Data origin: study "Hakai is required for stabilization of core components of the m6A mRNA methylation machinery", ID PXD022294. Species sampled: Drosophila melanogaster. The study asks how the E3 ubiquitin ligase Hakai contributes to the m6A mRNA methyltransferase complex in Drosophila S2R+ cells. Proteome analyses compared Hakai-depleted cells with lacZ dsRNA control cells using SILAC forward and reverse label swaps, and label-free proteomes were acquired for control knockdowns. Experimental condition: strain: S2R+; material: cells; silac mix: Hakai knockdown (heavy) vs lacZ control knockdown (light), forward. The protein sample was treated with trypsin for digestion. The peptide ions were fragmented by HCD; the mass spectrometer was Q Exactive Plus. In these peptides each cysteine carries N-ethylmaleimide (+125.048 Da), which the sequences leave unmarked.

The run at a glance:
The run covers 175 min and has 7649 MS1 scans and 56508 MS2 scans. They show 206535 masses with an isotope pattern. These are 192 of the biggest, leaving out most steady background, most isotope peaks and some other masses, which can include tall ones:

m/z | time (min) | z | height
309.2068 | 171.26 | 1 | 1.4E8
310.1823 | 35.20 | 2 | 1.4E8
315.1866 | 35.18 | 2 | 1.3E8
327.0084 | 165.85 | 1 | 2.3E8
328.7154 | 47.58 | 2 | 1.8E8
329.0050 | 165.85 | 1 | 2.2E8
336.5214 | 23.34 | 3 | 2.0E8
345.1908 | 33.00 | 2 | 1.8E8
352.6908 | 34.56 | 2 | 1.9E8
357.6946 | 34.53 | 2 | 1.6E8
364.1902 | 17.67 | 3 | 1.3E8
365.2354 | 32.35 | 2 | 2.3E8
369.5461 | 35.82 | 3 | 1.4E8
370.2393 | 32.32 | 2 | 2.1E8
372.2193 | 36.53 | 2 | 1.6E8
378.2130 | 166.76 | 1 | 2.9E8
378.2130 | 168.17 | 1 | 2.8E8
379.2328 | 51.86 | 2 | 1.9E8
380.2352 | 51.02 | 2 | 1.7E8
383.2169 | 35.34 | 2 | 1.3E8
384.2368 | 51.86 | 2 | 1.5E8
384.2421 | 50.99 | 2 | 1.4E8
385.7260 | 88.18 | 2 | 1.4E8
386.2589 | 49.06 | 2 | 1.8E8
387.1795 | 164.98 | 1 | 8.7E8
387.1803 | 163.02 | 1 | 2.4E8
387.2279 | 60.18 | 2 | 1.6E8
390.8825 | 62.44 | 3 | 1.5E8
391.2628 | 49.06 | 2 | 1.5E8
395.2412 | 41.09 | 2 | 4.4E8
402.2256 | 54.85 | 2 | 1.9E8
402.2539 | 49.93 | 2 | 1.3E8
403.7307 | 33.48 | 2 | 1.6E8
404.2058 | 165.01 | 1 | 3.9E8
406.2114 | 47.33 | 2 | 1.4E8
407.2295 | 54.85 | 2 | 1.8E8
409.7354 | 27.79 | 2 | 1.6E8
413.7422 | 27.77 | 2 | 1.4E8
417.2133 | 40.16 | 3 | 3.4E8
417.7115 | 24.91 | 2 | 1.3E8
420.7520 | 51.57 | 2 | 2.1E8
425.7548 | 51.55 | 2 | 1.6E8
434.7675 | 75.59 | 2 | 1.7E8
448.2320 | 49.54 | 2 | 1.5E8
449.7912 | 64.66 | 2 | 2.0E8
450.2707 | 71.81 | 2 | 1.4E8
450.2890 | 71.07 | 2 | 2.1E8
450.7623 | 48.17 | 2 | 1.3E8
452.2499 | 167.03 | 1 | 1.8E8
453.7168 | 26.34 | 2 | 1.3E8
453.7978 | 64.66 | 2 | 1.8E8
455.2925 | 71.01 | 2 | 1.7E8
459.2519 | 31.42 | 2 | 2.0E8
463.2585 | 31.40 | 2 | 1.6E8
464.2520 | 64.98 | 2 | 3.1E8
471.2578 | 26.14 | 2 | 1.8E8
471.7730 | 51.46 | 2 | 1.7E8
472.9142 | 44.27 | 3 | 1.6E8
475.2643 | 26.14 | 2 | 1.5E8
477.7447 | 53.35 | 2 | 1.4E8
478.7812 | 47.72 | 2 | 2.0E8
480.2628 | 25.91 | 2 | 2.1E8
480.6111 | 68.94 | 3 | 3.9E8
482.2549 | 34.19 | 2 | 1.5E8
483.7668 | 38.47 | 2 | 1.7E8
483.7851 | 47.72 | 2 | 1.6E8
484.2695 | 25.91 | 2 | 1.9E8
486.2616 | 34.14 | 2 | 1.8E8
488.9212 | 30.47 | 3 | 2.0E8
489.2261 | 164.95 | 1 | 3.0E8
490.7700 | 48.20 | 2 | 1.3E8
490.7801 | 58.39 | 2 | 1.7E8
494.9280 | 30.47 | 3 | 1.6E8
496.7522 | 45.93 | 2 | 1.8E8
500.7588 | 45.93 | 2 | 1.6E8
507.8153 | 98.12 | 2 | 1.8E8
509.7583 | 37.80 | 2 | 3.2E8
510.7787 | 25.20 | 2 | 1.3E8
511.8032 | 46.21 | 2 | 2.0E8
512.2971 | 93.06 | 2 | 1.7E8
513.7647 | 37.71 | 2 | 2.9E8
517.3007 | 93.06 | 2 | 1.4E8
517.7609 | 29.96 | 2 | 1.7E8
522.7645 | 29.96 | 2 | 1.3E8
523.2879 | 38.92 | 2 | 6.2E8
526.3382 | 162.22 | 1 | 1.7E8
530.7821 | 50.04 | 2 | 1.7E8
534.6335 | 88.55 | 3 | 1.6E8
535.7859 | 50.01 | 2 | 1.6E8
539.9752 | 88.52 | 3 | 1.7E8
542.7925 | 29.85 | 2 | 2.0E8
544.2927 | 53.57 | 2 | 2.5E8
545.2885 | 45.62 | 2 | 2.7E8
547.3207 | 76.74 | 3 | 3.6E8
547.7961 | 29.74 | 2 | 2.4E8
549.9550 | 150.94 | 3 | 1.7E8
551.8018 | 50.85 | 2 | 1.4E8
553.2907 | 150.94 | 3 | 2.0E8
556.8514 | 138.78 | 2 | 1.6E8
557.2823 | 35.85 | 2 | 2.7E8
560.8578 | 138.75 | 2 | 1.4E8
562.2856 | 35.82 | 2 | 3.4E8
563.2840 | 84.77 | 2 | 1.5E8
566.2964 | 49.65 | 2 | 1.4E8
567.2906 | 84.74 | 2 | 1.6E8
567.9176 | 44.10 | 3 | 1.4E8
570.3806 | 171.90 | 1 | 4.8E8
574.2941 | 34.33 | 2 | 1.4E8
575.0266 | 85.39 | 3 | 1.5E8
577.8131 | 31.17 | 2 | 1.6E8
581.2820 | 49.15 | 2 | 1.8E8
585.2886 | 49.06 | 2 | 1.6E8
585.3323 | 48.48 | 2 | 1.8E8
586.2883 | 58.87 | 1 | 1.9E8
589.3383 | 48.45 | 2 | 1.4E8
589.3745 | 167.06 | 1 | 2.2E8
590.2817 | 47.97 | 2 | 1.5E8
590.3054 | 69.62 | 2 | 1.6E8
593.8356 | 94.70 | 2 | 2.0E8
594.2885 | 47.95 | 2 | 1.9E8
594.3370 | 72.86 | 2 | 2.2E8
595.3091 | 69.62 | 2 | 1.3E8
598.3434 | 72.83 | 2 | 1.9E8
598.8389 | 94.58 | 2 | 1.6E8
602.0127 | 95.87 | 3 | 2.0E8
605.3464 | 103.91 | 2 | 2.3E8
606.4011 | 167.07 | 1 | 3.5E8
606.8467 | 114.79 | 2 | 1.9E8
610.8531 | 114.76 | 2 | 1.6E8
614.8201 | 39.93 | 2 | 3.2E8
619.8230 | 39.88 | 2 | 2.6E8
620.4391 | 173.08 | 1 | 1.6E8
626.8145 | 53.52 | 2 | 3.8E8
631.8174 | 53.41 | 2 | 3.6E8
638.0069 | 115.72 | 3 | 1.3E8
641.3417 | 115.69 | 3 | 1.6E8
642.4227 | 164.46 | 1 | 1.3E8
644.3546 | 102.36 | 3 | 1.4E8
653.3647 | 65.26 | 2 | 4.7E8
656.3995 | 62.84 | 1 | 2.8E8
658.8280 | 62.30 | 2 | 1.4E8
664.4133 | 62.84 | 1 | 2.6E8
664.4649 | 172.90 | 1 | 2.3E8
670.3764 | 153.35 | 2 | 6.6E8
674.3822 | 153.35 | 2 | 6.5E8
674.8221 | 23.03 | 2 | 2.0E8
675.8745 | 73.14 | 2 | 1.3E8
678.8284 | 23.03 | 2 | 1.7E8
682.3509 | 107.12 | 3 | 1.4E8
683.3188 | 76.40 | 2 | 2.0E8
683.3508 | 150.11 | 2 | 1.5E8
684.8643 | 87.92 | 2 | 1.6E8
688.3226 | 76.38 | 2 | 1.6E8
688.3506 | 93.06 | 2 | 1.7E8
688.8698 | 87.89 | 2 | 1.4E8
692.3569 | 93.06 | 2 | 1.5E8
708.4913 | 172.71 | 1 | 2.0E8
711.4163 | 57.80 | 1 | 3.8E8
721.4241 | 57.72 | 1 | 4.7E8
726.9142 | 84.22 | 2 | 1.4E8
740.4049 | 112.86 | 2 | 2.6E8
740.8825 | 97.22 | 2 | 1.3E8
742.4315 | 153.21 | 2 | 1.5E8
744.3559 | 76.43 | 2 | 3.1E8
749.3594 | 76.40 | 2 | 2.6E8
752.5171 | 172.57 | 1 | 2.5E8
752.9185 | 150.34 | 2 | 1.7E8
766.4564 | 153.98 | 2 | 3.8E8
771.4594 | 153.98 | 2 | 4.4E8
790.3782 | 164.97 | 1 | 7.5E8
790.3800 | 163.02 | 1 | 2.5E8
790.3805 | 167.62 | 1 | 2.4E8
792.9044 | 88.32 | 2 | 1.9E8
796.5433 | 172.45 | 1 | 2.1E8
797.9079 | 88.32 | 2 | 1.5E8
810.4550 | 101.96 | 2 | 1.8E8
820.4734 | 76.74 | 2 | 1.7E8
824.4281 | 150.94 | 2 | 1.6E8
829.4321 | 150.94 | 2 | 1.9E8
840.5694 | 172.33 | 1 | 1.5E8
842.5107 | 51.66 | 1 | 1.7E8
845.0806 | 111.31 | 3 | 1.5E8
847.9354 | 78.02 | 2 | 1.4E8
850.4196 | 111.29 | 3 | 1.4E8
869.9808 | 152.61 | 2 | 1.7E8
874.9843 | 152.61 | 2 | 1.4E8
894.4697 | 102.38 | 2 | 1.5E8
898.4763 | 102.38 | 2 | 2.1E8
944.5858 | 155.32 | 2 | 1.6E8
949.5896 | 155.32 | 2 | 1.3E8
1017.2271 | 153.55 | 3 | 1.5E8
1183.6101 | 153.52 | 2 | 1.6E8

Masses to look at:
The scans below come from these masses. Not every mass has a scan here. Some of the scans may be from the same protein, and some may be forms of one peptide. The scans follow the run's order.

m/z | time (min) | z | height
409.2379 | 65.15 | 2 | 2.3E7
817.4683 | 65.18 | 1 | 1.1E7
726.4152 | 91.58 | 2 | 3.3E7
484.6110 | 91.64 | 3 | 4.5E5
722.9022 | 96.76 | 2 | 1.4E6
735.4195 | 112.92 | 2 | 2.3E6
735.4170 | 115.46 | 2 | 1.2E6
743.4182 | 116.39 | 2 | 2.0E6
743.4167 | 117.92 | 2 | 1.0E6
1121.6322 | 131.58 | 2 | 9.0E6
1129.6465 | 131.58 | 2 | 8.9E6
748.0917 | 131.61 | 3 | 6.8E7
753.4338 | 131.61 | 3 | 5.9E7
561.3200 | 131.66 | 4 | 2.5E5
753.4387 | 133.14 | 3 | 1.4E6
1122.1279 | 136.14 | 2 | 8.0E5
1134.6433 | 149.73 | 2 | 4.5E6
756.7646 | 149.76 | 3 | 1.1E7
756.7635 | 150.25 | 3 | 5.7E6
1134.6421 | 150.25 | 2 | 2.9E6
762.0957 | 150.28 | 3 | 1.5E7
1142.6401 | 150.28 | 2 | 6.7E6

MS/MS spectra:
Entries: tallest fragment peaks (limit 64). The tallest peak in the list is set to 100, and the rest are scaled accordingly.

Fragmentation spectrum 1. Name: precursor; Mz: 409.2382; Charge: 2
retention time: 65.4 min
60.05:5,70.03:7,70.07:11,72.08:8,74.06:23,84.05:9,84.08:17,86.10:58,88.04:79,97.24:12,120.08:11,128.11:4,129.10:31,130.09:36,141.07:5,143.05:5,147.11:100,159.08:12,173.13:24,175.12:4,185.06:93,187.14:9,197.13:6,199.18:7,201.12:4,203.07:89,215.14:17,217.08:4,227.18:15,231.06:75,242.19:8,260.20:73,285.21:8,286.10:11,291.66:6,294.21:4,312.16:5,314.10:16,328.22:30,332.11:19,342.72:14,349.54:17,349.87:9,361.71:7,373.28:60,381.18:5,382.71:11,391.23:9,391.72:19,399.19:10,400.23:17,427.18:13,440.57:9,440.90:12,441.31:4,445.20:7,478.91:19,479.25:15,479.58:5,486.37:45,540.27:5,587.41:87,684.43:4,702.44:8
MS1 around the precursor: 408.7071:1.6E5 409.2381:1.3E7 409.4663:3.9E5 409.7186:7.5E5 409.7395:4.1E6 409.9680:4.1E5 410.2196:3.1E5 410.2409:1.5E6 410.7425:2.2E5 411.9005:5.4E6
Peak assignments:
147.11 → y1+ +K
260.20 → y2+ +L
373.28 → y3+ +L
486.37 → y4+ +L
587.41 → y5+ +T
294.21 → y5++
702.44 → y6+ +D
231.06 → b2+ +DD
332.11 → b3+ +T
445.20 → b4+ +L
129.10 → y1-H2O+
130.09 → y1-NH3+
242.19 → y2-H2O+
285.21 → y5-H2O++
684.43 → y6-H2O+
342.72 → y6-H2O++
314.10 → b3-H2O+
427.18 → b4-H2O+
540.27 → b5-H2O+
88.04 → a1+
203.07 → a2+
400.23 → precursor-H2O++
187.14 → internal TL-CO
197.13 → internal TL-H2O
199.18 → internal LL-CO
215.14 → internal TL
217.08 → internal DT
227.18 → internal LL
328.22 → internal TLL
441.31 → internal TLLL
74.06 → imm(T)
84.08 → imm(K-NH3)
86.10 → imm(L/I)
Candidate peptides:
1. DDTLLLK, 0.99
Protein: Heat shock protein 60A (Hsp60A, O02649)

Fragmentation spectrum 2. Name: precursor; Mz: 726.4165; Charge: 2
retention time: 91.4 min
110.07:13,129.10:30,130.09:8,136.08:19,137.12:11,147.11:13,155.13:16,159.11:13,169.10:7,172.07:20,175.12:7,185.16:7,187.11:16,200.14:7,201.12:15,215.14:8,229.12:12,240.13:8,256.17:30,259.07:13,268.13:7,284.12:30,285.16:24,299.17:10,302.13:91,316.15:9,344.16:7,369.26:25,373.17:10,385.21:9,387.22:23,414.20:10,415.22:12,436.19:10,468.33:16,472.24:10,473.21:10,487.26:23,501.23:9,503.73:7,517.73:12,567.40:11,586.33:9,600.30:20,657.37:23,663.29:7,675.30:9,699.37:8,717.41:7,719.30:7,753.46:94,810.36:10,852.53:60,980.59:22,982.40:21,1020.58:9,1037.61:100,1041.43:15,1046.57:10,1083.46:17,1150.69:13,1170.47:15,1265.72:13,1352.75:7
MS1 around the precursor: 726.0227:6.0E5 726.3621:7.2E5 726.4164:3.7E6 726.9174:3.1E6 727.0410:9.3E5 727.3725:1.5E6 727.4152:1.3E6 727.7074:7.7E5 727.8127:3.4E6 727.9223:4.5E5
Peak assignments:
155.13 → y1+ +K[+8.0142]
256.17 → y2+ +T
369.26 → y3+ +I
468.33 → y4+ +V
567.40 → y5+ +V
753.46 → y7+ +GE
852.53 → y8+ +V
980.59 → y9+ +Q
1037.61 → y10+ +G
1150.69 → y11+ +L
1265.72 → y12+ +D
1352.75 → y13+ +S
187.11 → b2+ +VS
302.13 → b3+ +D
415.22 → b4+ +L
472.24 → b5+ +G
600.30 → b6+ +Q
699.37 → b7+ +V
137.12 → y1-H2O+
1020.58 → y10-NH3+
169.10 → b2-H2O+
284.12 → b3-H2O+
159.11 → a2+
387.22 → a4+
717.41 → precursor-H2O++
201.12 → internal DL-CO
215.14 → internal IT
229.12 → internal DL
285.16 → internal GQV
299.17 → internal LGQ
316.15 → internal SDL
373.17 → internal SDLG
385.21 → internal VGEV
414.20 → internal DLGQ
Candidate peptides:
1. VSDLGQVGEVVITK[+8.0142], 0.99
Protein: Heat shock protein 60A (Hsp60A, O02649)

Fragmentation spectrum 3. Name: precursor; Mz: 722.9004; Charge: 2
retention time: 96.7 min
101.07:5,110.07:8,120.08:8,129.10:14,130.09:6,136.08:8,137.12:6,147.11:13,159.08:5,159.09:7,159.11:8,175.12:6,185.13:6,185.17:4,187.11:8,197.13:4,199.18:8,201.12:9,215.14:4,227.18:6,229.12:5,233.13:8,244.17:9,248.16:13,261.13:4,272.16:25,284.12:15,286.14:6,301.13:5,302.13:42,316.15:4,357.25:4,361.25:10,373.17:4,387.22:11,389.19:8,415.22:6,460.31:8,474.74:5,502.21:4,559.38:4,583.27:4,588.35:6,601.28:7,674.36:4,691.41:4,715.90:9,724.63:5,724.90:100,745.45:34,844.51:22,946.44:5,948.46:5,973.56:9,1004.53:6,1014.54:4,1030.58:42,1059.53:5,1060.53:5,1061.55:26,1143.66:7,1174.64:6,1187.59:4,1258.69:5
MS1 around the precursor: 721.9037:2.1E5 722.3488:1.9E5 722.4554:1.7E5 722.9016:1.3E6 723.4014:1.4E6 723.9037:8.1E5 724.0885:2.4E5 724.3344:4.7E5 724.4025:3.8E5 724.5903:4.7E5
Against scan 2, this peptide measures about 7.03 Da lighter. Shared peaks include that scan's b2+, b3+ and b4+. Shifted by that mass: scan 2's y9+ to 973.56, y10+ to 1030.58, y11+ to 1143.66, y12+ to 1258.69.
Peak assignments:
147.11 → y1+ +K
248.16 → y2+ +T
361.25 → y3+ +I
460.31 → y4+ +V
559.38 → y5+ +V
745.45 → y7+ +GE
844.51 → y8+ +V
973.56 → y9+ +Q[+0.9840]
1030.58 → y10+ +G
1143.66 → y11+ +L
1258.69 → y12+ +D
187.11 → b2+ +VS
302.13 → b3+ +D
415.22 → b4+ +L
601.28 → b6+ +GQ[+0.9840]
129.10 → y1-H2O+
130.09 → y1-NH3+
284.12 → b3-H2O+
583.27 → b6-H2O+
159.11 → a2+
387.22 → a4+
286.14 → internal DLG
316.15 → internal SDL
373.17 → internal SDLG
Candidate peptides:
1. VSDLGQ[+0.9840]VGEVVITK, 0.99
Protein: Heat shock protein 60A (Hsp60A, O02649)

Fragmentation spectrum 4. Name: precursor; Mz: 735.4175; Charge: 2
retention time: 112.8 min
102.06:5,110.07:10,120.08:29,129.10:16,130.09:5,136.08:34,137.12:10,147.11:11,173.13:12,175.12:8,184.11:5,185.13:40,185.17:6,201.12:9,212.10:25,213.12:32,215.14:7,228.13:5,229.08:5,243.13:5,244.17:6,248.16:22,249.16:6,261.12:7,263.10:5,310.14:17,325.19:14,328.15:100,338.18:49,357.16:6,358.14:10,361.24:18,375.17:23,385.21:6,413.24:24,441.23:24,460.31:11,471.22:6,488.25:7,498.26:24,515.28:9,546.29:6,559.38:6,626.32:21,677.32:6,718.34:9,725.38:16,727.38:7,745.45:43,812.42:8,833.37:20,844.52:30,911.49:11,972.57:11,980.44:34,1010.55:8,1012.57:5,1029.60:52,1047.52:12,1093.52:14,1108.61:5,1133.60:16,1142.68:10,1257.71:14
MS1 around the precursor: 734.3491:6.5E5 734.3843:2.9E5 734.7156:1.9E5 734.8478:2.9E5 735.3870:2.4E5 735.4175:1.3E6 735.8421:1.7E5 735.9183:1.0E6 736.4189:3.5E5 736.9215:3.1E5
Compared with scan 3, the neutral mass is about 25.03 Da heavier. Shared peaks include scan 3's y1+, y2+, y3+, y4+, y5+, y7+ and y8+. Moved by the same mass: scan 3's b6+ to 626.32.
Peak assignments:
147.11 → y1+ +K
248.16 → y2+ +T
361.24 → y3+ +I
460.31 → y4+ +V
559.38 → y5+ +V
745.45 → y7+ +GE
844.52 → y8+ +V
972.57 → y9+ +Q
1029.60 → y10+ +G
1142.68 → y11+ +L
1257.71 → y12+ +D
213.12 → b2+ +[+26.0157]-VS
328.15 → b3+ +D
441.23 → b4+ +L
498.26 → b5+ +G
626.32 → b6+ +Q
725.38 → b7+ +V
129.10 → y1-H2O+
130.09 → y1-NH3+
1012.57 → y10-NH3+
310.14 → b3-H2O+
185.13 → a2+
413.24 → a4+
215.14 → internal IT
228.13 → internal QV
385.21 → internal VGEV
102.06 → imm(E)
Candidate peptides:
1. [+26.0157]-VSDLGQVGEVVITK, 0.85
Protein: Heat shock protein 60A (Hsp60A, O02649)

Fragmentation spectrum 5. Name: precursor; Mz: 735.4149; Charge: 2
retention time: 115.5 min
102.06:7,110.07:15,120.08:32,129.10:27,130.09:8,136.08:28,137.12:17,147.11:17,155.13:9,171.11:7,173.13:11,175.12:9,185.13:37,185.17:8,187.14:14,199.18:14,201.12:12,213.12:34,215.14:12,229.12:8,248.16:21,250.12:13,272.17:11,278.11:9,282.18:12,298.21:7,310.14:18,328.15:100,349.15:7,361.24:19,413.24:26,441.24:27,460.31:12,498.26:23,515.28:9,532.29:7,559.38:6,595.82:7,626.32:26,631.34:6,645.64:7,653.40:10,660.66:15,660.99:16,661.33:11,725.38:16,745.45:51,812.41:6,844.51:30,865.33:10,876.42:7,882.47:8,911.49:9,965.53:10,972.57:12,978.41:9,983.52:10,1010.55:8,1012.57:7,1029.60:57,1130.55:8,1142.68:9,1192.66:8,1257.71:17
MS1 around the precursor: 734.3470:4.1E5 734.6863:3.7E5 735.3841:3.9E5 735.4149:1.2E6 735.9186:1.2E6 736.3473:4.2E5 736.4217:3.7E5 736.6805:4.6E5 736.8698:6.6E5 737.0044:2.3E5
The same precursor as scan 4, but 3 min later. Shared peaks include that scan's y4+, y5+, y7+, y8+, y9+, y10+, y11+ and y12+.
Peak assignments:
147.11 → y1+ +K
248.16 → y2+ +T
361.24 → y3+ +I
460.31 → y4+ +V
559.38 → y5+ +V
745.45 → y7+ +GE
844.51 → y8+ +V
972.57 → y9+ +Q
1029.60 → y10+ +G
1142.68 → y11+ +L
1257.71 → y12+ +D
213.12 → b2+ +[+26.0157]-VS
328.15 → b3+ +D
441.24 → b4+ +L
498.26 → b5+ +G
626.32 → b6+ +Q
725.38 → b7+ +V
129.10 → y1-H2O+
130.09 → y1-NH3+
1012.57 → y10-NH3+
310.14 → b3-H2O+
185.13 → a2+
413.24 → a4+
171.11 → internal LG
187.14 → internal IT-CO
201.12 → internal DL-CO
215.14 → internal IT
229.12 → internal DL
102.06 → imm(E)
Candidate peptides:
1. [+26.0157]-VSDLGQVGEVVITK, 0.85
Protein: Heat shock protein 60A (Hsp60A, O02649)

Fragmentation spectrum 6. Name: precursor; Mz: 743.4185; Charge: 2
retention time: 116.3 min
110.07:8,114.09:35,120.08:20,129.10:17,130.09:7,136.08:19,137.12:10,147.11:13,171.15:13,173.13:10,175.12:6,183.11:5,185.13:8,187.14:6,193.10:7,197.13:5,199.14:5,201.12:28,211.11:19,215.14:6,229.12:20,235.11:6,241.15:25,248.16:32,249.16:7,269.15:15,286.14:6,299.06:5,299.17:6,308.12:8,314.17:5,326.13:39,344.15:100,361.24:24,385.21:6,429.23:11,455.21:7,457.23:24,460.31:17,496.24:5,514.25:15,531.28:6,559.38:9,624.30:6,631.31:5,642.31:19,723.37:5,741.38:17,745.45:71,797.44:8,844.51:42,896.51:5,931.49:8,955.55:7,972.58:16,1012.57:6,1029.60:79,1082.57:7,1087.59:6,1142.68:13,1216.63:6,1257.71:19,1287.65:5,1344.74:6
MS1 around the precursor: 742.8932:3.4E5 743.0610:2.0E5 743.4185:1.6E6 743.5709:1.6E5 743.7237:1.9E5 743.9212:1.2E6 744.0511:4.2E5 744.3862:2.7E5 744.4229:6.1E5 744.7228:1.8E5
Compared with scan 4, this peptide measures about 16.00 Da heavier. The peaks in common include that scan's y4+, y5+, y7+, y8+, y9+, y10+, y11+ and y12+. Moved by the same mass: that scan's b2+ to 229.12, b3+ to 344.15, b4+ to 457.23, b5+ to 514.25, b6+ to 642.31.
Peak assignments:
147.11 → y1+ +K
248.16 → y2+ +T
361.24 → y3+ +I
460.31 → y4+ +V
559.38 → y5+ +V
745.45 → y7+ +GE
844.51 → y8+ +V
972.58 → y9+ +Q
1029.60 → y10+ +G
1142.68 → y11+ +L
1257.71 → y12+ +D
1344.74 → y13+ +S
229.12 → b2+ +[+42.0106]-VS
344.15 → b3+ +D
457.23 → b4+ +L
514.25 → b5+ +G
642.31 → b6+ +Q
741.38 → b7+ +V
129.10 → y1-H2O+
130.09 → y1-NH3+
955.55 → y9-NH3+
1012.57 → y10-NH3+
211.11 → b2-H2O+
326.13 → b3-H2O+
496.24 → b5-H2O+
624.30 → b6-H2O+
723.37 → b7-H2O+
114.09 → a1+
201.12 → a2+
429.23 → a4+
171.15 → internal VV-CO
187.14 → internal IT-CO
197.13 → internal IT-H2O
199.14 → internal VV
215.14 → internal IT
286.14 → internal DLG
299.17 → internal LGQ
385.21 → internal VGEV
Candidate peptides:
1. [+42.0106]-VSDLGQVGEVVITK, 0.80
Protein: Heat shock protein 60A (Hsp60A, O02649), if the peptide is right

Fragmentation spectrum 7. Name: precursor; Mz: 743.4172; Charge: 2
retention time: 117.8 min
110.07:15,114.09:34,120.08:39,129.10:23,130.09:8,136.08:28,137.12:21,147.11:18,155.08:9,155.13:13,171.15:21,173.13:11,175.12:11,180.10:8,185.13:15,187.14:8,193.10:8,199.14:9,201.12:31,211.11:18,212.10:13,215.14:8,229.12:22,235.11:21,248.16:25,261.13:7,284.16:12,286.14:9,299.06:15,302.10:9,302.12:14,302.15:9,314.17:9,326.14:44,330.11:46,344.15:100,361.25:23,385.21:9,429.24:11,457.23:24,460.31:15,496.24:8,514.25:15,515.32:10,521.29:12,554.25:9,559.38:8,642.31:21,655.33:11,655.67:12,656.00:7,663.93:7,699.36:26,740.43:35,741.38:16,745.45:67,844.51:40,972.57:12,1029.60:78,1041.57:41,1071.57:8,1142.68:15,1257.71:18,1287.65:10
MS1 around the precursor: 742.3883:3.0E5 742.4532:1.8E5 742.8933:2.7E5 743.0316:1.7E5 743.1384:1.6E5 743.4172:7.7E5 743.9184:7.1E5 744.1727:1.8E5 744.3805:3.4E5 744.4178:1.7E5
Compared with scan 4, this peptide measures about 16.00 Da heavier. The peaks in common include scan 4's y4+, y5+, y7+, y8+, y9+, y10+, y11+ and y12+. Shifted by that mass: scan 4's b2+ to 229.12, b3+ to 344.15, b4+ to 457.23, b5+ to 514.25, b6+ to 642.31.
Peak assignments:
147.11 → y1+ +K
248.16 → y2+ +T
361.25 → y3+ +I
460.31 → y4+ +V
559.38 → y5+ +V
745.45 → y7+ +GE
844.51 → y8+ +V
972.57 → y9+ +Q
1029.60 → y10+ +G
1142.68 → y11+ +L
1257.71 → y12+ +D
229.12 → b2+ +[+42.0106]-VS
344.15 → b3+ +D
457.23 → b4+ +L
514.25 → b5+ +G
642.31 → b6+ +Q
741.38 → b7+ +V
129.10 → y1-H2O+
130.09 → y1-NH3+
211.11 → b2-H2O+
326.14 → b3-H2O+
496.24 → b5-H2O+
114.09 → a1+
201.12 → a2+
429.24 → a4+
171.15 → internal VV-CO
187.14 → internal IT-CO
199.14 → internal VV
215.14 → internal IT
286.14 → internal DLG
385.21 → internal VGEV
Candidate peptides:
1. [+42.0106]-VSDLGQVGEVVITK, 0.85
Protein: Heat shock protein 60A (Hsp60A, O02649)

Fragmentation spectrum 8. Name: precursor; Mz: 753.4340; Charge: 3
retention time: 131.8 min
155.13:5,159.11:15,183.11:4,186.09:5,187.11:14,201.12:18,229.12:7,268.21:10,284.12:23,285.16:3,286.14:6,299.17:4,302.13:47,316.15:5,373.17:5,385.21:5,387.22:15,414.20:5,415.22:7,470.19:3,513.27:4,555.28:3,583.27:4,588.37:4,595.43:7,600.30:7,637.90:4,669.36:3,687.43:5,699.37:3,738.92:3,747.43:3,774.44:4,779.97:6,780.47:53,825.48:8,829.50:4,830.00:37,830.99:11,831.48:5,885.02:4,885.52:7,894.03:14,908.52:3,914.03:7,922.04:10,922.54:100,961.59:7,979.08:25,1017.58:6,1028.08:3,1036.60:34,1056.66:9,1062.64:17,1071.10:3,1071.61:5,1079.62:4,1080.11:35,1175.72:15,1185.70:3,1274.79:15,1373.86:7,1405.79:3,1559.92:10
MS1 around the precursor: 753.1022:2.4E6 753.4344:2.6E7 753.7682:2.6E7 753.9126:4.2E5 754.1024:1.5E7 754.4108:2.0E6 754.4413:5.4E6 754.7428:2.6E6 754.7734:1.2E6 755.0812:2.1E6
Relative to scan 2, this peptide measures about 806.46 Da heavier. The peaks in common include that scan's b2+, b3+, b4+, b6+, b7+ and y1+. Shifted by that mass: scan 2's y2+ to 1062.64 (y9+ here), y3+ to 1175.72 (y10+ here), y4+ to 1274.79 (y11+ here), y5+ to 1373.86 (y12+ here), y7+ to 1559.92 (y14+ here).
Peak assignments:
155.13 → y1+ +K[+8.0142]
268.21 → y2+ +L
595.43 → y5+ +TLL
825.48 → y7+ +DD
961.59 → y8+ +K[+8.0142]
1062.64 → y9+ +T
1175.72 → y10+ +I
588.37 → y10++
1274.79 → y11+ +V
637.90 → y11++
1373.86 → y12+ +V
687.43 → y12++
1559.92 → y14+ +GE
780.47 → y14++
830.00 → y15++ +V
894.03 → y16++ +Q
922.54 → y17++ +G
979.08 → y18++ +L
1036.60 → y19++ +D
1080.11 → y20++ +S
187.11 → b2+ +VS
302.13 → b3+ +D
415.22 → b4+ +L
600.30 → b6+ +GQ
699.37 → b7+ +V
885.02 → y16-H2O++
885.52 → y16-NH3++
914.03 → y17-NH3++
1028.08 → y19-NH3++
1071.10 → y20-H2O++
1071.61 → y20-NH3++
284.12 → b3-H2O+
583.27 → b6-NH3+
159.11 → a2+
387.22 → a4+
747.43 → precursor-H2O+++
186.09 → internal GQ
201.12 → internal DL-CO
229.12 → internal DL
285.16 → internal GQV
286.14 → internal DLG
299.17 → internal LGQ
316.15 → internal SDL
373.17 → internal SDLG
385.21 → internal VGEV
414.20 → internal DLGQ
Candidate peptides:
1. VSDLGQVGEVVITK[+8.0142]DDTLLLK[+8.0142], 0.99
Protein: Heat shock protein 60A (Hsp60A, O02649)

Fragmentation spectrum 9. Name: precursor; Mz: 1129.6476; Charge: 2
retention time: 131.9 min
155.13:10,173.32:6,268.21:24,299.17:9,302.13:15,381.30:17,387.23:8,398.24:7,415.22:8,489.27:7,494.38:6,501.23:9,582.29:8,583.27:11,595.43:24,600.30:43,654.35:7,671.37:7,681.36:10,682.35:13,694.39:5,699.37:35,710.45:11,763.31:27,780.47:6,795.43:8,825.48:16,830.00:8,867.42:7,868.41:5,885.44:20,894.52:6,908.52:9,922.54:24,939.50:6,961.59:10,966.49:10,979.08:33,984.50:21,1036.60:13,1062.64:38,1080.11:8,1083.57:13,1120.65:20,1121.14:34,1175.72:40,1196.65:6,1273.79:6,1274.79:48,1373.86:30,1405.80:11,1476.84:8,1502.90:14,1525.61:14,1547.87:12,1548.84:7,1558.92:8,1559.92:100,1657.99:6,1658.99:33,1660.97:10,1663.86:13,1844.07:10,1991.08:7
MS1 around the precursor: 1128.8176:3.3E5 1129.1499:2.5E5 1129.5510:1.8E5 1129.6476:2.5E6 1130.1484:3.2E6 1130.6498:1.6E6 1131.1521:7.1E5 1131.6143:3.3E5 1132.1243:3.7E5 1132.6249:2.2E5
Same neutral mass as scan 8, in a different charge state and at about the same time. Shared peaks include that scan's y12+, y14+, y14++, y15++, y17++, y18++, y19++ and y20++.
Peak assignments:
155.13 → y1+ +K[+8.0142]
268.21 → y2+ +L
381.30 → y3+ +L
494.38 → y4+ +L
595.43 → y5+ +T
710.45 → y6+ +D
825.48 → y7+ +D
961.59 → y8+ +K[+8.0142]
1062.64 → y9+ +T
1175.72 → y10+ +I
1274.79 → y11+ +V
1373.86 → y12+ +V
1502.90 → y13+ +E
1559.92 → y14+ +G
780.47 → y14++
1658.99 → y15+ +V
830.00 → y15++
1844.07 → y17+ +GQ
922.54 → y17++
979.08 → y18++ +L
1036.60 → y19++ +D
1080.11 → y20++ +S
302.13 → b3+ +VSD
415.22 → b4+ +L
600.30 → b6+ +GQ
699.37 → b7+ +V
885.44 → b9+ +GE
984.50 → b10+ +V
1083.57 → b11+ +V
1196.65 → b12+ +I
1548.84 → b15+ +TK[+8.0142]D
1663.86 → b16+ +D
939.50 → b18++ +TL
1991.08 → b19+ +L
582.29 → b6-H2O+
583.27 → b6-NH3+
681.36 → b7-H2O+
682.35 → b7-NH3+
867.42 → b9-H2O+
868.41 → b9-NH3+
966.49 → b10-H2O+
387.23 → a4+
671.37 → a7+
1120.65 → precursor-H2O++
1121.14 → precursor-NH3++
299.17 → internal LGQ
398.24 → internal LGQV
Candidate peptides:
1. VSDLGQVGEVVITK[+8.0142]DDTLLLK[+8.0142], 0.99
Protein: Heat shock protein 60A (Hsp60A, O02649)

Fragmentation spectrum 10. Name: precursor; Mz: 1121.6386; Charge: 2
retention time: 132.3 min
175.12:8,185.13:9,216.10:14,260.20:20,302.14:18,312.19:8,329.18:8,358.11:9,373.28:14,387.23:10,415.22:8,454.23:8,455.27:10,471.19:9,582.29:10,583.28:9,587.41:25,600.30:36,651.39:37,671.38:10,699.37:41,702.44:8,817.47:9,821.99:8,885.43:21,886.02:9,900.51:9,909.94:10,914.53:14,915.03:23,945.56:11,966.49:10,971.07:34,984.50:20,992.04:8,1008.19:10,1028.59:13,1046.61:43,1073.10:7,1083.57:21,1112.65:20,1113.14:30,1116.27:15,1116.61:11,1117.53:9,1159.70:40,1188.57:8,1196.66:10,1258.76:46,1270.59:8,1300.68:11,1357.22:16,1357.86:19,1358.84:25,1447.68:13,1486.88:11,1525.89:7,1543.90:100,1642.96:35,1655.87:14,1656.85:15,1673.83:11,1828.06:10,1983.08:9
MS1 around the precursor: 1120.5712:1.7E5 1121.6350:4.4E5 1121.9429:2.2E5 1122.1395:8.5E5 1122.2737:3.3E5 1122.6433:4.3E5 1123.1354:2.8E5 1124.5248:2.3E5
Relative to scan 8, the neutral mass is about 16.02 Da lighter. The peaks in common include scan 8's b3+, b4+, b6+ and b7+. Shifted by that mass: that scan's y8+ to 945.56, y9+ to 1046.61, y10+ to 1159.70, y11+ to 1258.76, y14+ to 1543.90.
Peak assignments:
260.20 → y2+ +LK
373.28 → y3+ +L
587.41 → y5+ +TL
702.44 → y6+ +D
817.47 → y7+ +D
945.56 → y8+ +K
1046.61 → y9+ +T
1159.70 → y10+ +I
1258.76 → y11+ +V
1486.88 → y13+ +EV
1543.90 → y14+ +G
1642.96 → y15+ +V
821.99 → y15++
886.02 → y16++ +Q
1828.06 → y17+ +G
914.53 → y17++
971.07 → y18++ +L
1028.59 → y19++ +D
302.14 → b3+ +VSD
415.22 → b4+ +L
600.30 → b6+ +GQ
699.37 → b7+ +V
885.43 → b9+ +GE
984.50 → b10+ +V
1083.57 → b11+ +V
1196.66 → b12+ +I
1655.87 → b16+
1983.08 → b19+ +TLL
992.04 → b19++
1525.89 → y14-H2O+
454.23 → b5-H2O+
582.29 → b6-H2O+
583.28 → b6-NH3+
966.49 → b10-H2O+
387.23 → a4+
671.38 → a7+
915.03 → y17++ isotope
Candidate peptides:
1. VSDLGQVGEVVITKDDTLLLK, 0.99
Protein: Heat shock protein 60A (Hsp60A, O02649)

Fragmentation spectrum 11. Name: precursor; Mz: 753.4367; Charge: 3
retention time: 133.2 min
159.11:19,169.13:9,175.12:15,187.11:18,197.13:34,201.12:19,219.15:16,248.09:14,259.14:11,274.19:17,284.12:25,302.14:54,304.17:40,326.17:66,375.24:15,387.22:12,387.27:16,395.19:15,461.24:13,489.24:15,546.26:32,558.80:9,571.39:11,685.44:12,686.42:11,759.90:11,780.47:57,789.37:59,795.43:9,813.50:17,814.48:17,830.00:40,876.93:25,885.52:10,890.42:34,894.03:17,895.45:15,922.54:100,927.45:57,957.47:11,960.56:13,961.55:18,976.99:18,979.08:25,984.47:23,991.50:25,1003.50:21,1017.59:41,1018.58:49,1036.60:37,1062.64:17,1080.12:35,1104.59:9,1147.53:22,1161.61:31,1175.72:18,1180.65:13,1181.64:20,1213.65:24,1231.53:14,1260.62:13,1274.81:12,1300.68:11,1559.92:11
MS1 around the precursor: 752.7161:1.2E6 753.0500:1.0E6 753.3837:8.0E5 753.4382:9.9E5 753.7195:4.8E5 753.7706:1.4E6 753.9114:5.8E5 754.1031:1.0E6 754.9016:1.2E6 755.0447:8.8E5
Same neutral mass as scan 9, at another charge. Recurring here: that scan's y10+, y14+, y14++, y15++, y17++, y18++, y19++ and y20++.
Peak assignments:
1062.64 → y9+
1175.72 → y10+ +I
1559.92 → y14+
780.47 → y14++
830.00 → y15++ +V
894.03 → y16++ +Q
922.54 → y17++ +G
979.08 → y18++ +L
1036.60 → y19++ +D
1080.12 → y20++ +S
187.11 → b2+ +VS
302.14 → b3+ +D
885.52 → y16-NH3++
284.12 → b3-H2O+
159.11 → a2+
Candidate peptides:
1. VSDLGQVGEVVITK[+8.0142]DDTLLLK[+8.0142], 0.99
Protein: Heat shock protein 60A (Hsp60A, O02649)

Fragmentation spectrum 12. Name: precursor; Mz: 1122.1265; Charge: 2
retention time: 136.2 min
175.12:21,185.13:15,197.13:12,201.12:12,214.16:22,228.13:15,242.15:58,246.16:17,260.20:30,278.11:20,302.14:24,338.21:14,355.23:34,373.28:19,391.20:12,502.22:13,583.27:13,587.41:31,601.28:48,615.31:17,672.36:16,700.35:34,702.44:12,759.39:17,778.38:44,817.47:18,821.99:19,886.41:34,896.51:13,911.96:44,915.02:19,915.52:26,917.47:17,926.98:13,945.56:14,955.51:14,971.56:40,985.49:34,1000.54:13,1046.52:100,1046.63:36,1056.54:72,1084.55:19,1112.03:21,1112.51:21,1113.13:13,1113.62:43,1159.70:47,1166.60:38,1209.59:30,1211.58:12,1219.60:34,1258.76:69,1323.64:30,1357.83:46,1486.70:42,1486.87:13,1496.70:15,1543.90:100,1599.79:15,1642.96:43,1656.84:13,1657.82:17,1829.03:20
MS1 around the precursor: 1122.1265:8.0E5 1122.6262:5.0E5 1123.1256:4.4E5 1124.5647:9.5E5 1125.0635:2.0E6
Against scan 10, this peptide measures about 0.98 Da heavier. The peaks in common include that scan's y7+, y8+, y10+, y11+, y13+, y14+, y15+ and y15++. Moved by the same mass: that scan's b6+ to 601.28, b7+ to 700.35, b9+ to 886.41, b10+ to 985.49, b11+ to 1084.55.
Peak assignments:
260.20 → y2+ +LK
373.28 → y3+ +L
587.41 → y5+ +TL
702.44 → y6+ +D
817.47 → y7+ +D
945.56 → y8+ +K
1159.70 → y10+ +IT
1258.76 → y11+ +V
1357.83 → y12+ +V
1486.87 → y13+ +E
1543.90 → y14+ +G
1642.96 → y15+ +V
821.99 → y15++
1829.03 → y17+ +GQ[+0.9840]
915.02 → y17++
971.56 → y18++ +L
302.14 → b3+ +VSD
601.28 → b6+ +LGQ[+0.9840]
700.35 → b7+ +V
886.41 → b9+ +GE
985.49 → b10+ +V
1084.55 → b11+ +V
1656.84 → b16+
583.27 → b6-H2O+
926.98 → b18-H2O++
672.36 → a7+
1113.13 → precursor-H2O++
1113.62 → precursor-NH3++
915.52 → y17++ isotope
Candidate peptides:
1. VSDLGQ[+0.9840]VGEVVITKDDTLLLK, 0.98
Protein: Heat shock protein 60A (Hsp60A, O02649)

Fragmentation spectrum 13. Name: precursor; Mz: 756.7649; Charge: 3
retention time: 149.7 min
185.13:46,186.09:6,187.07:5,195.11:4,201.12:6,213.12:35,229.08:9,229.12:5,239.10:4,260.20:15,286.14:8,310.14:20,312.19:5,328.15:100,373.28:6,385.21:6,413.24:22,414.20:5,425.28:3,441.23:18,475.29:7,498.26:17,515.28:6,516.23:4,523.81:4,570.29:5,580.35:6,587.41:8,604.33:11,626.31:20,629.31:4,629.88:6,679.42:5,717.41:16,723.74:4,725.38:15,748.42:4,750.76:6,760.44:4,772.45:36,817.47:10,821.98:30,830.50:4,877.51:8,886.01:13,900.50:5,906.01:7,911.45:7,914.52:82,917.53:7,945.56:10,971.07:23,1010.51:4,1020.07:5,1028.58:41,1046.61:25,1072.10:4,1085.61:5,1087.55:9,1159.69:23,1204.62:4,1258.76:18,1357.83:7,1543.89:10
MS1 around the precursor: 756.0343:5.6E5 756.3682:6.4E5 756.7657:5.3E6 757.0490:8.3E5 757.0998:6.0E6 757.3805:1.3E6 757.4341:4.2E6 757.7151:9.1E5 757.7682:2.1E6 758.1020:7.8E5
Compared with scan 10, this peptide measures about 26.01 Da heavier. The peaks in common include scan 10's y10+, y11+, y14+, y15++, y16++, y17++, y18++ and y19++. Shifted by that mass: scan 10's b3+ to 328.15, b4+ to 441.23, b6+ to 626.31, b7+ to 725.38, b9+ to 911.45.
Peak assignments:
260.20 → y2+ +LK
373.28 → y3+ +L
587.41 → y5+ +TL
817.47 → y7+ +DD
945.56 → y8+ +K
1046.61 → y9+ +T
523.81 → y9++
1159.69 → y10+ +I
580.35 → y10++
1258.76 → y11+ +V
629.88 → y11++
1357.83 → y12+ +V
679.42 → y12++
1543.89 → y14+ +GE
772.45 → y14++
821.98 → y15++ +V
886.01 → y16++ +Q
914.52 → y17++ +G
971.07 → y18++ +L
1028.58 → y19++ +D
1072.10 → y20++ +S
213.12 → b2+ +[+26.0157]-VS
328.15 → b3+ +D
441.23 → b4+ +L
498.26 → b5+ +G
626.31 → b6+ +Q
725.38 → b7+ +V
911.45 → b9+ +GE
1010.51 → b10+ +V
877.51 → y16-NH3++
906.01 → y17-NH3++
1020.07 → y19-NH3++
195.11 → b2-H2O+
310.14 → b3-H2O+
185.13 → a2+
413.24 → a4+
750.76 → precursor-H2O+++
186.09 → internal GQ
187.07 → internal GE
201.12 → internal DL-CO
229.12 → internal DL
286.14 → internal DLG
385.21 → internal VGEV
414.20 → internal DLGQ
Candidate peptides:
1. [+26.0157]-VSDLGQVGEVVITKDDTLLLK, 0.90
Protein: Heat shock protein 60A (Hsp60A, O02649)

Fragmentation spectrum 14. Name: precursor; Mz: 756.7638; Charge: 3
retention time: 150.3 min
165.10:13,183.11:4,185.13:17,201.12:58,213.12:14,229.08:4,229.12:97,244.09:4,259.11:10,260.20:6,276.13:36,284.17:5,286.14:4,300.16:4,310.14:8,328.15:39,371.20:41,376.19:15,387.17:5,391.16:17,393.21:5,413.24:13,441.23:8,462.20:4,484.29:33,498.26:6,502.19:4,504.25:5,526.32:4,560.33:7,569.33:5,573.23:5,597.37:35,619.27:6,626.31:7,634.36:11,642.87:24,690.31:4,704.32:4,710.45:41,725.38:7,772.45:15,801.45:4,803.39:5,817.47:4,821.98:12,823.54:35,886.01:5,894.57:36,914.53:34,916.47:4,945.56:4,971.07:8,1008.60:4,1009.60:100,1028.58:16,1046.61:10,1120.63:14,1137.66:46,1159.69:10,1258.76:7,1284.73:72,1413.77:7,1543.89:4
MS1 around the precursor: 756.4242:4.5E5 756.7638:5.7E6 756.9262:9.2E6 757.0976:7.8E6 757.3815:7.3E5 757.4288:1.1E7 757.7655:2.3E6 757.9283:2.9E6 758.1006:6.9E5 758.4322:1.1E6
Same precursor as scan 13. The peaks in common include that scan's y11+, y14+, y14++, y15++, y16++, y17++, y18++ and y19++.
Peak assignments:
260.20 → y2+ +LK
817.47 → y7+
945.56 → y8+ +K
1046.61 → y9+ +T
1159.69 → y10+ +I
1258.76 → y11+ +V
1543.89 → y14+ +GEV
772.45 → y14++
821.98 → y15++ +V
886.01 → y16++ +Q
914.53 → y17++ +G
971.07 → y18++ +L
1028.58 → y19++ +D
213.12 → b2+ +[+26.0157]-VS
328.15 → b3+ +D
441.23 → b4+ +L
498.26 → b5+ +G
626.31 → b6+ +Q
725.38 → b7+ +V
310.14 → b3-H2O+
185.13 → a2+
300.16 → a3+
413.24 → a4+
286.14 → internal DLG
Candidate peptides:
1. [+26.0157]-VSDLGQVGEVVITKDDTLLLK, 0.85
Protein: Heat shock protein 60A (Hsp60A, O02649)

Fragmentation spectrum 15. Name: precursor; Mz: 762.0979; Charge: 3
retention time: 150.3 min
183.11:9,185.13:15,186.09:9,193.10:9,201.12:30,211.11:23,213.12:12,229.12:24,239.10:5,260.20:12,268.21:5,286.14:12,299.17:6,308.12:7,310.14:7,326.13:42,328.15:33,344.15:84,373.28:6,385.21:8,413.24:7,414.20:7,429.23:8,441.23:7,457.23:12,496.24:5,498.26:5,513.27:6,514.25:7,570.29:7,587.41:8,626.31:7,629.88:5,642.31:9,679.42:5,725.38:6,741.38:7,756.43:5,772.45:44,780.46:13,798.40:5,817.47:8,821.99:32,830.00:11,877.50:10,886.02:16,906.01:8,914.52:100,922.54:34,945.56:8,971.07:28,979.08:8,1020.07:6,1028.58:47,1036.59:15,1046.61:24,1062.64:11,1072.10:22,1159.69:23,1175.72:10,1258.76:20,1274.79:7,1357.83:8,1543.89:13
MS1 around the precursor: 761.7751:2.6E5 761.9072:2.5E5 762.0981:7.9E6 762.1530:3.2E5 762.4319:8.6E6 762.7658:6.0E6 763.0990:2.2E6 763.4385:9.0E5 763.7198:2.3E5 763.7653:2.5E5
Relative to scan 10, this peptide measures about 42.01 Da heavier. The peaks in common include scan 10's y10+, y11+, y14+, y15++, y16++, y17++, y18++ and y19++. Shifted by that mass: that scan's b3+ to 344.15, b4+ to 457.23, b6+ to 642.31, b7+ to 741.38.
Peak assignments:
260.20 → y2+ +LK
373.28 → y3+ +L
587.41 → y5+ +TL
817.47 → y7+ +DD
945.56 → y8+ +K
1046.61 → y9+ +T
1159.69 → y10+ +I
1258.76 → y11+ +V
629.88 → y11++
1357.83 → y12+ +V
679.42 → y12++
1543.89 → y14+ +GE
772.45 → y14++
821.99 → y15++ +V
886.02 → y16++ +Q
914.52 → y17++ +G
971.07 → y18++ +L
1028.58 → y19++ +D
1072.10 → y20++ +S
229.12 → b2+ +[+42.0106]-VS
344.15 → b3+ +D
457.23 → b4+ +L
514.25 → b5+ +G
642.31 → b6+ +Q
741.38 → b7+ +V
798.40 → b8+ +G
877.50 → y16-NH3++
906.01 → y17-NH3++
1020.07 → y19-NH3++
211.11 → b2-H2O+
326.13 → b3-H2O+
496.24 → b5-H2O+
201.12 → a2+
429.23 → a4+
186.09 → internal GQ
286.14 → internal DLG
299.17 → internal LGQ
385.21 → internal VGEV
414.20 → internal DLGQ
Candidate peptides:
1. [+42.0106]-VSDLGQVGEVVITKDDTLLLK, 0.80
Protein: Heat shock protein 60A (Hsp60A, O02649), if the peptide is right

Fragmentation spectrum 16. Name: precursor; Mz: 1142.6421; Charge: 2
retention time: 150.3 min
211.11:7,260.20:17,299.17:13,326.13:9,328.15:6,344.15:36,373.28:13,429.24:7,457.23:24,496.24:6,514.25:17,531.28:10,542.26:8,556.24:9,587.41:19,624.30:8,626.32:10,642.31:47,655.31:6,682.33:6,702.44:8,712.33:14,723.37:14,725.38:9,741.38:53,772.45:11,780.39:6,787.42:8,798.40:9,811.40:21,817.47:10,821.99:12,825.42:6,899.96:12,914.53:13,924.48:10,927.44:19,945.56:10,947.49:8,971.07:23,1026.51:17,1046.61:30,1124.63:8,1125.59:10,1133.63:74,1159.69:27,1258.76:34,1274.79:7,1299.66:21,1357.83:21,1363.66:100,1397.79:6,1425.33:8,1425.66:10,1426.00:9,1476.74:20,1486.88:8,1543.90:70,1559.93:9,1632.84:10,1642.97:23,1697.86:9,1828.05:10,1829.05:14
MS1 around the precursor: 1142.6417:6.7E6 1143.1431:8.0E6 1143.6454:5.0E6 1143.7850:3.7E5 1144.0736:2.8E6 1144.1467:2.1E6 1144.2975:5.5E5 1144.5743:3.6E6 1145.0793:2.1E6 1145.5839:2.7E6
Relative to scan 10, this peptide measures about 42.01 Da heavier. Recurring here: scan 10's y11+, y13+, y14+, y15+, y15++, y17+, y17++ and y18++. Shifted by that mass: scan 10's b3+ to 344.15, b4+ to 457.23, b6+ to 642.31, b7+ to 741.38, b9+ to 927.44.
Peak assignments:
260.20 → y2+ +LK
373.28 → y3+ +L
587.41 → y5+ +TL
702.44 → y6+ +D
817.47 → y7+ +D
945.56 → y8+ +K
1046.61 → y9+ +T
1159.69 → y10+ +I
1258.76 → y11+ +V
1357.83 → y12+ +V
1486.88 → y13+ +E
1543.90 → y14+ +G
772.45 → y14++
1642.97 → y15+ +V
821.99 → y15++
1828.05 → y17+ +GQ
914.53 → y17++
971.07 → y18++ +L
344.15 → b3+ +[+42.0106]-VSD
457.23 → b4+ +L
514.25 → b5+ +G
642.31 → b6+ +Q
741.38 → b7+ +V
798.40 → b8+ +G
927.44 → b9+ +E
1026.51 → b10+ +V
1125.59 → b11+ +V
1697.86 → b16+
899.96 → b17++ +T
211.11 → b2-H2O+
326.13 → b3-H2O+
496.24 → b5-H2O+
624.30 → b6-H2O+
723.37 → b7-H2O+
780.39 → b8-H2O+
947.49 → b18-H2O++
429.24 → a4+
1133.63 → precursor-H2O++
299.17 → internal LGQ
1829.05 → y17+ isotope
Candidate peptides:
1. [+42.0106]-VSDLGQVGEVVITKDDTLLLK, 0.90
Protein: Heat shock protein 60A (Hsp60A, O02649)

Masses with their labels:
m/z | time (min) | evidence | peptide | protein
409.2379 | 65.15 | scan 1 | DDTLLLK | Hsp60A
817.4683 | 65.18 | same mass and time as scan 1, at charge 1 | DDTLLLK | Hsp60A
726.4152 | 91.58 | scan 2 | VSDLGQVGEVVITK[+8.0142] | Hsp60A
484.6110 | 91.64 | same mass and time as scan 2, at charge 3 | VSDLGQVGEVVITK[+8.0142] | Hsp60A
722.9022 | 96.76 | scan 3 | VSDLGQ[+0.9840]VGEVVITK | Hsp60A
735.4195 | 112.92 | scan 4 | [+26.0157]-VSDLGQVGEVVITK | Hsp60A
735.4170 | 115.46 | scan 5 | [+26.0157]-VSDLGQVGEVVITK | Hsp60A
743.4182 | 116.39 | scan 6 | [+42.0106]-VSDLGQVGEVVITK (uncertain) | Hsp60A, if the peptide is right
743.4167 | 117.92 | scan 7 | [+42.0106]-VSDLGQVGEVVITK | Hsp60A
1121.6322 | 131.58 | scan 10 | VSDLGQVGEVVITKDDTLLLK | Hsp60A
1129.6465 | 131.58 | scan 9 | VSDLGQVGEVVITK[+8.0142]DDTLLLK[+8.0142] | Hsp60A
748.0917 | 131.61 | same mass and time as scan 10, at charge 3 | VSDLGQVGEVVITKDDTLLLK | Hsp60A
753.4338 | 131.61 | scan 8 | VSDLGQVGEVVITK[+8.0142]DDTLLLK[+8.0142] | Hsp60A
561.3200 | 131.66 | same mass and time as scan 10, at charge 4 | VSDLGQVGEVVITKDDTLLLK | Hsp60A
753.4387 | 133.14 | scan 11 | VSDLGQVGEVVITK[+8.0142]DDTLLLK[+8.0142] | Hsp60A
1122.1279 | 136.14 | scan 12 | VSDLGQ[+0.9840]VGEVVITKDDTLLLK | Hsp60A
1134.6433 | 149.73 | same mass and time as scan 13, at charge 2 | [+26.0157]-VSDLGQVGEVVITKDDTLLLK | Hsp60A
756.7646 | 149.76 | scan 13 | [+26.0157]-VSDLGQVGEVVITKDDTLLLK | Hsp60A
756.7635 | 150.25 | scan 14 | [+26.0157]-VSDLGQVGEVVITKDDTLLLK | Hsp60A
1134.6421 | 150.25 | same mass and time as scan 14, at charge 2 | [+26.0157]-VSDLGQVGEVVITKDDTLLLK | Hsp60A
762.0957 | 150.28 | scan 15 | [+42.0106]-VSDLGQVGEVVITKDDTLLLK (uncertain) | Hsp60A, if the peptide is right
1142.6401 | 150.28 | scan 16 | [+42.0106]-VSDLGQVGEVVITKDDTLLLK | Hsp60A

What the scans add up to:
- Scans 1, 2, 3, 4, 5, 7, 8, 9, 10, 11, 12, 13, 14 and 16: 3 peptides of Heat shock protein 60A (Hsp60A, O02649). These scans cover residues 335-355 of its 573 residues. Scans 6 and 15 may belong here too.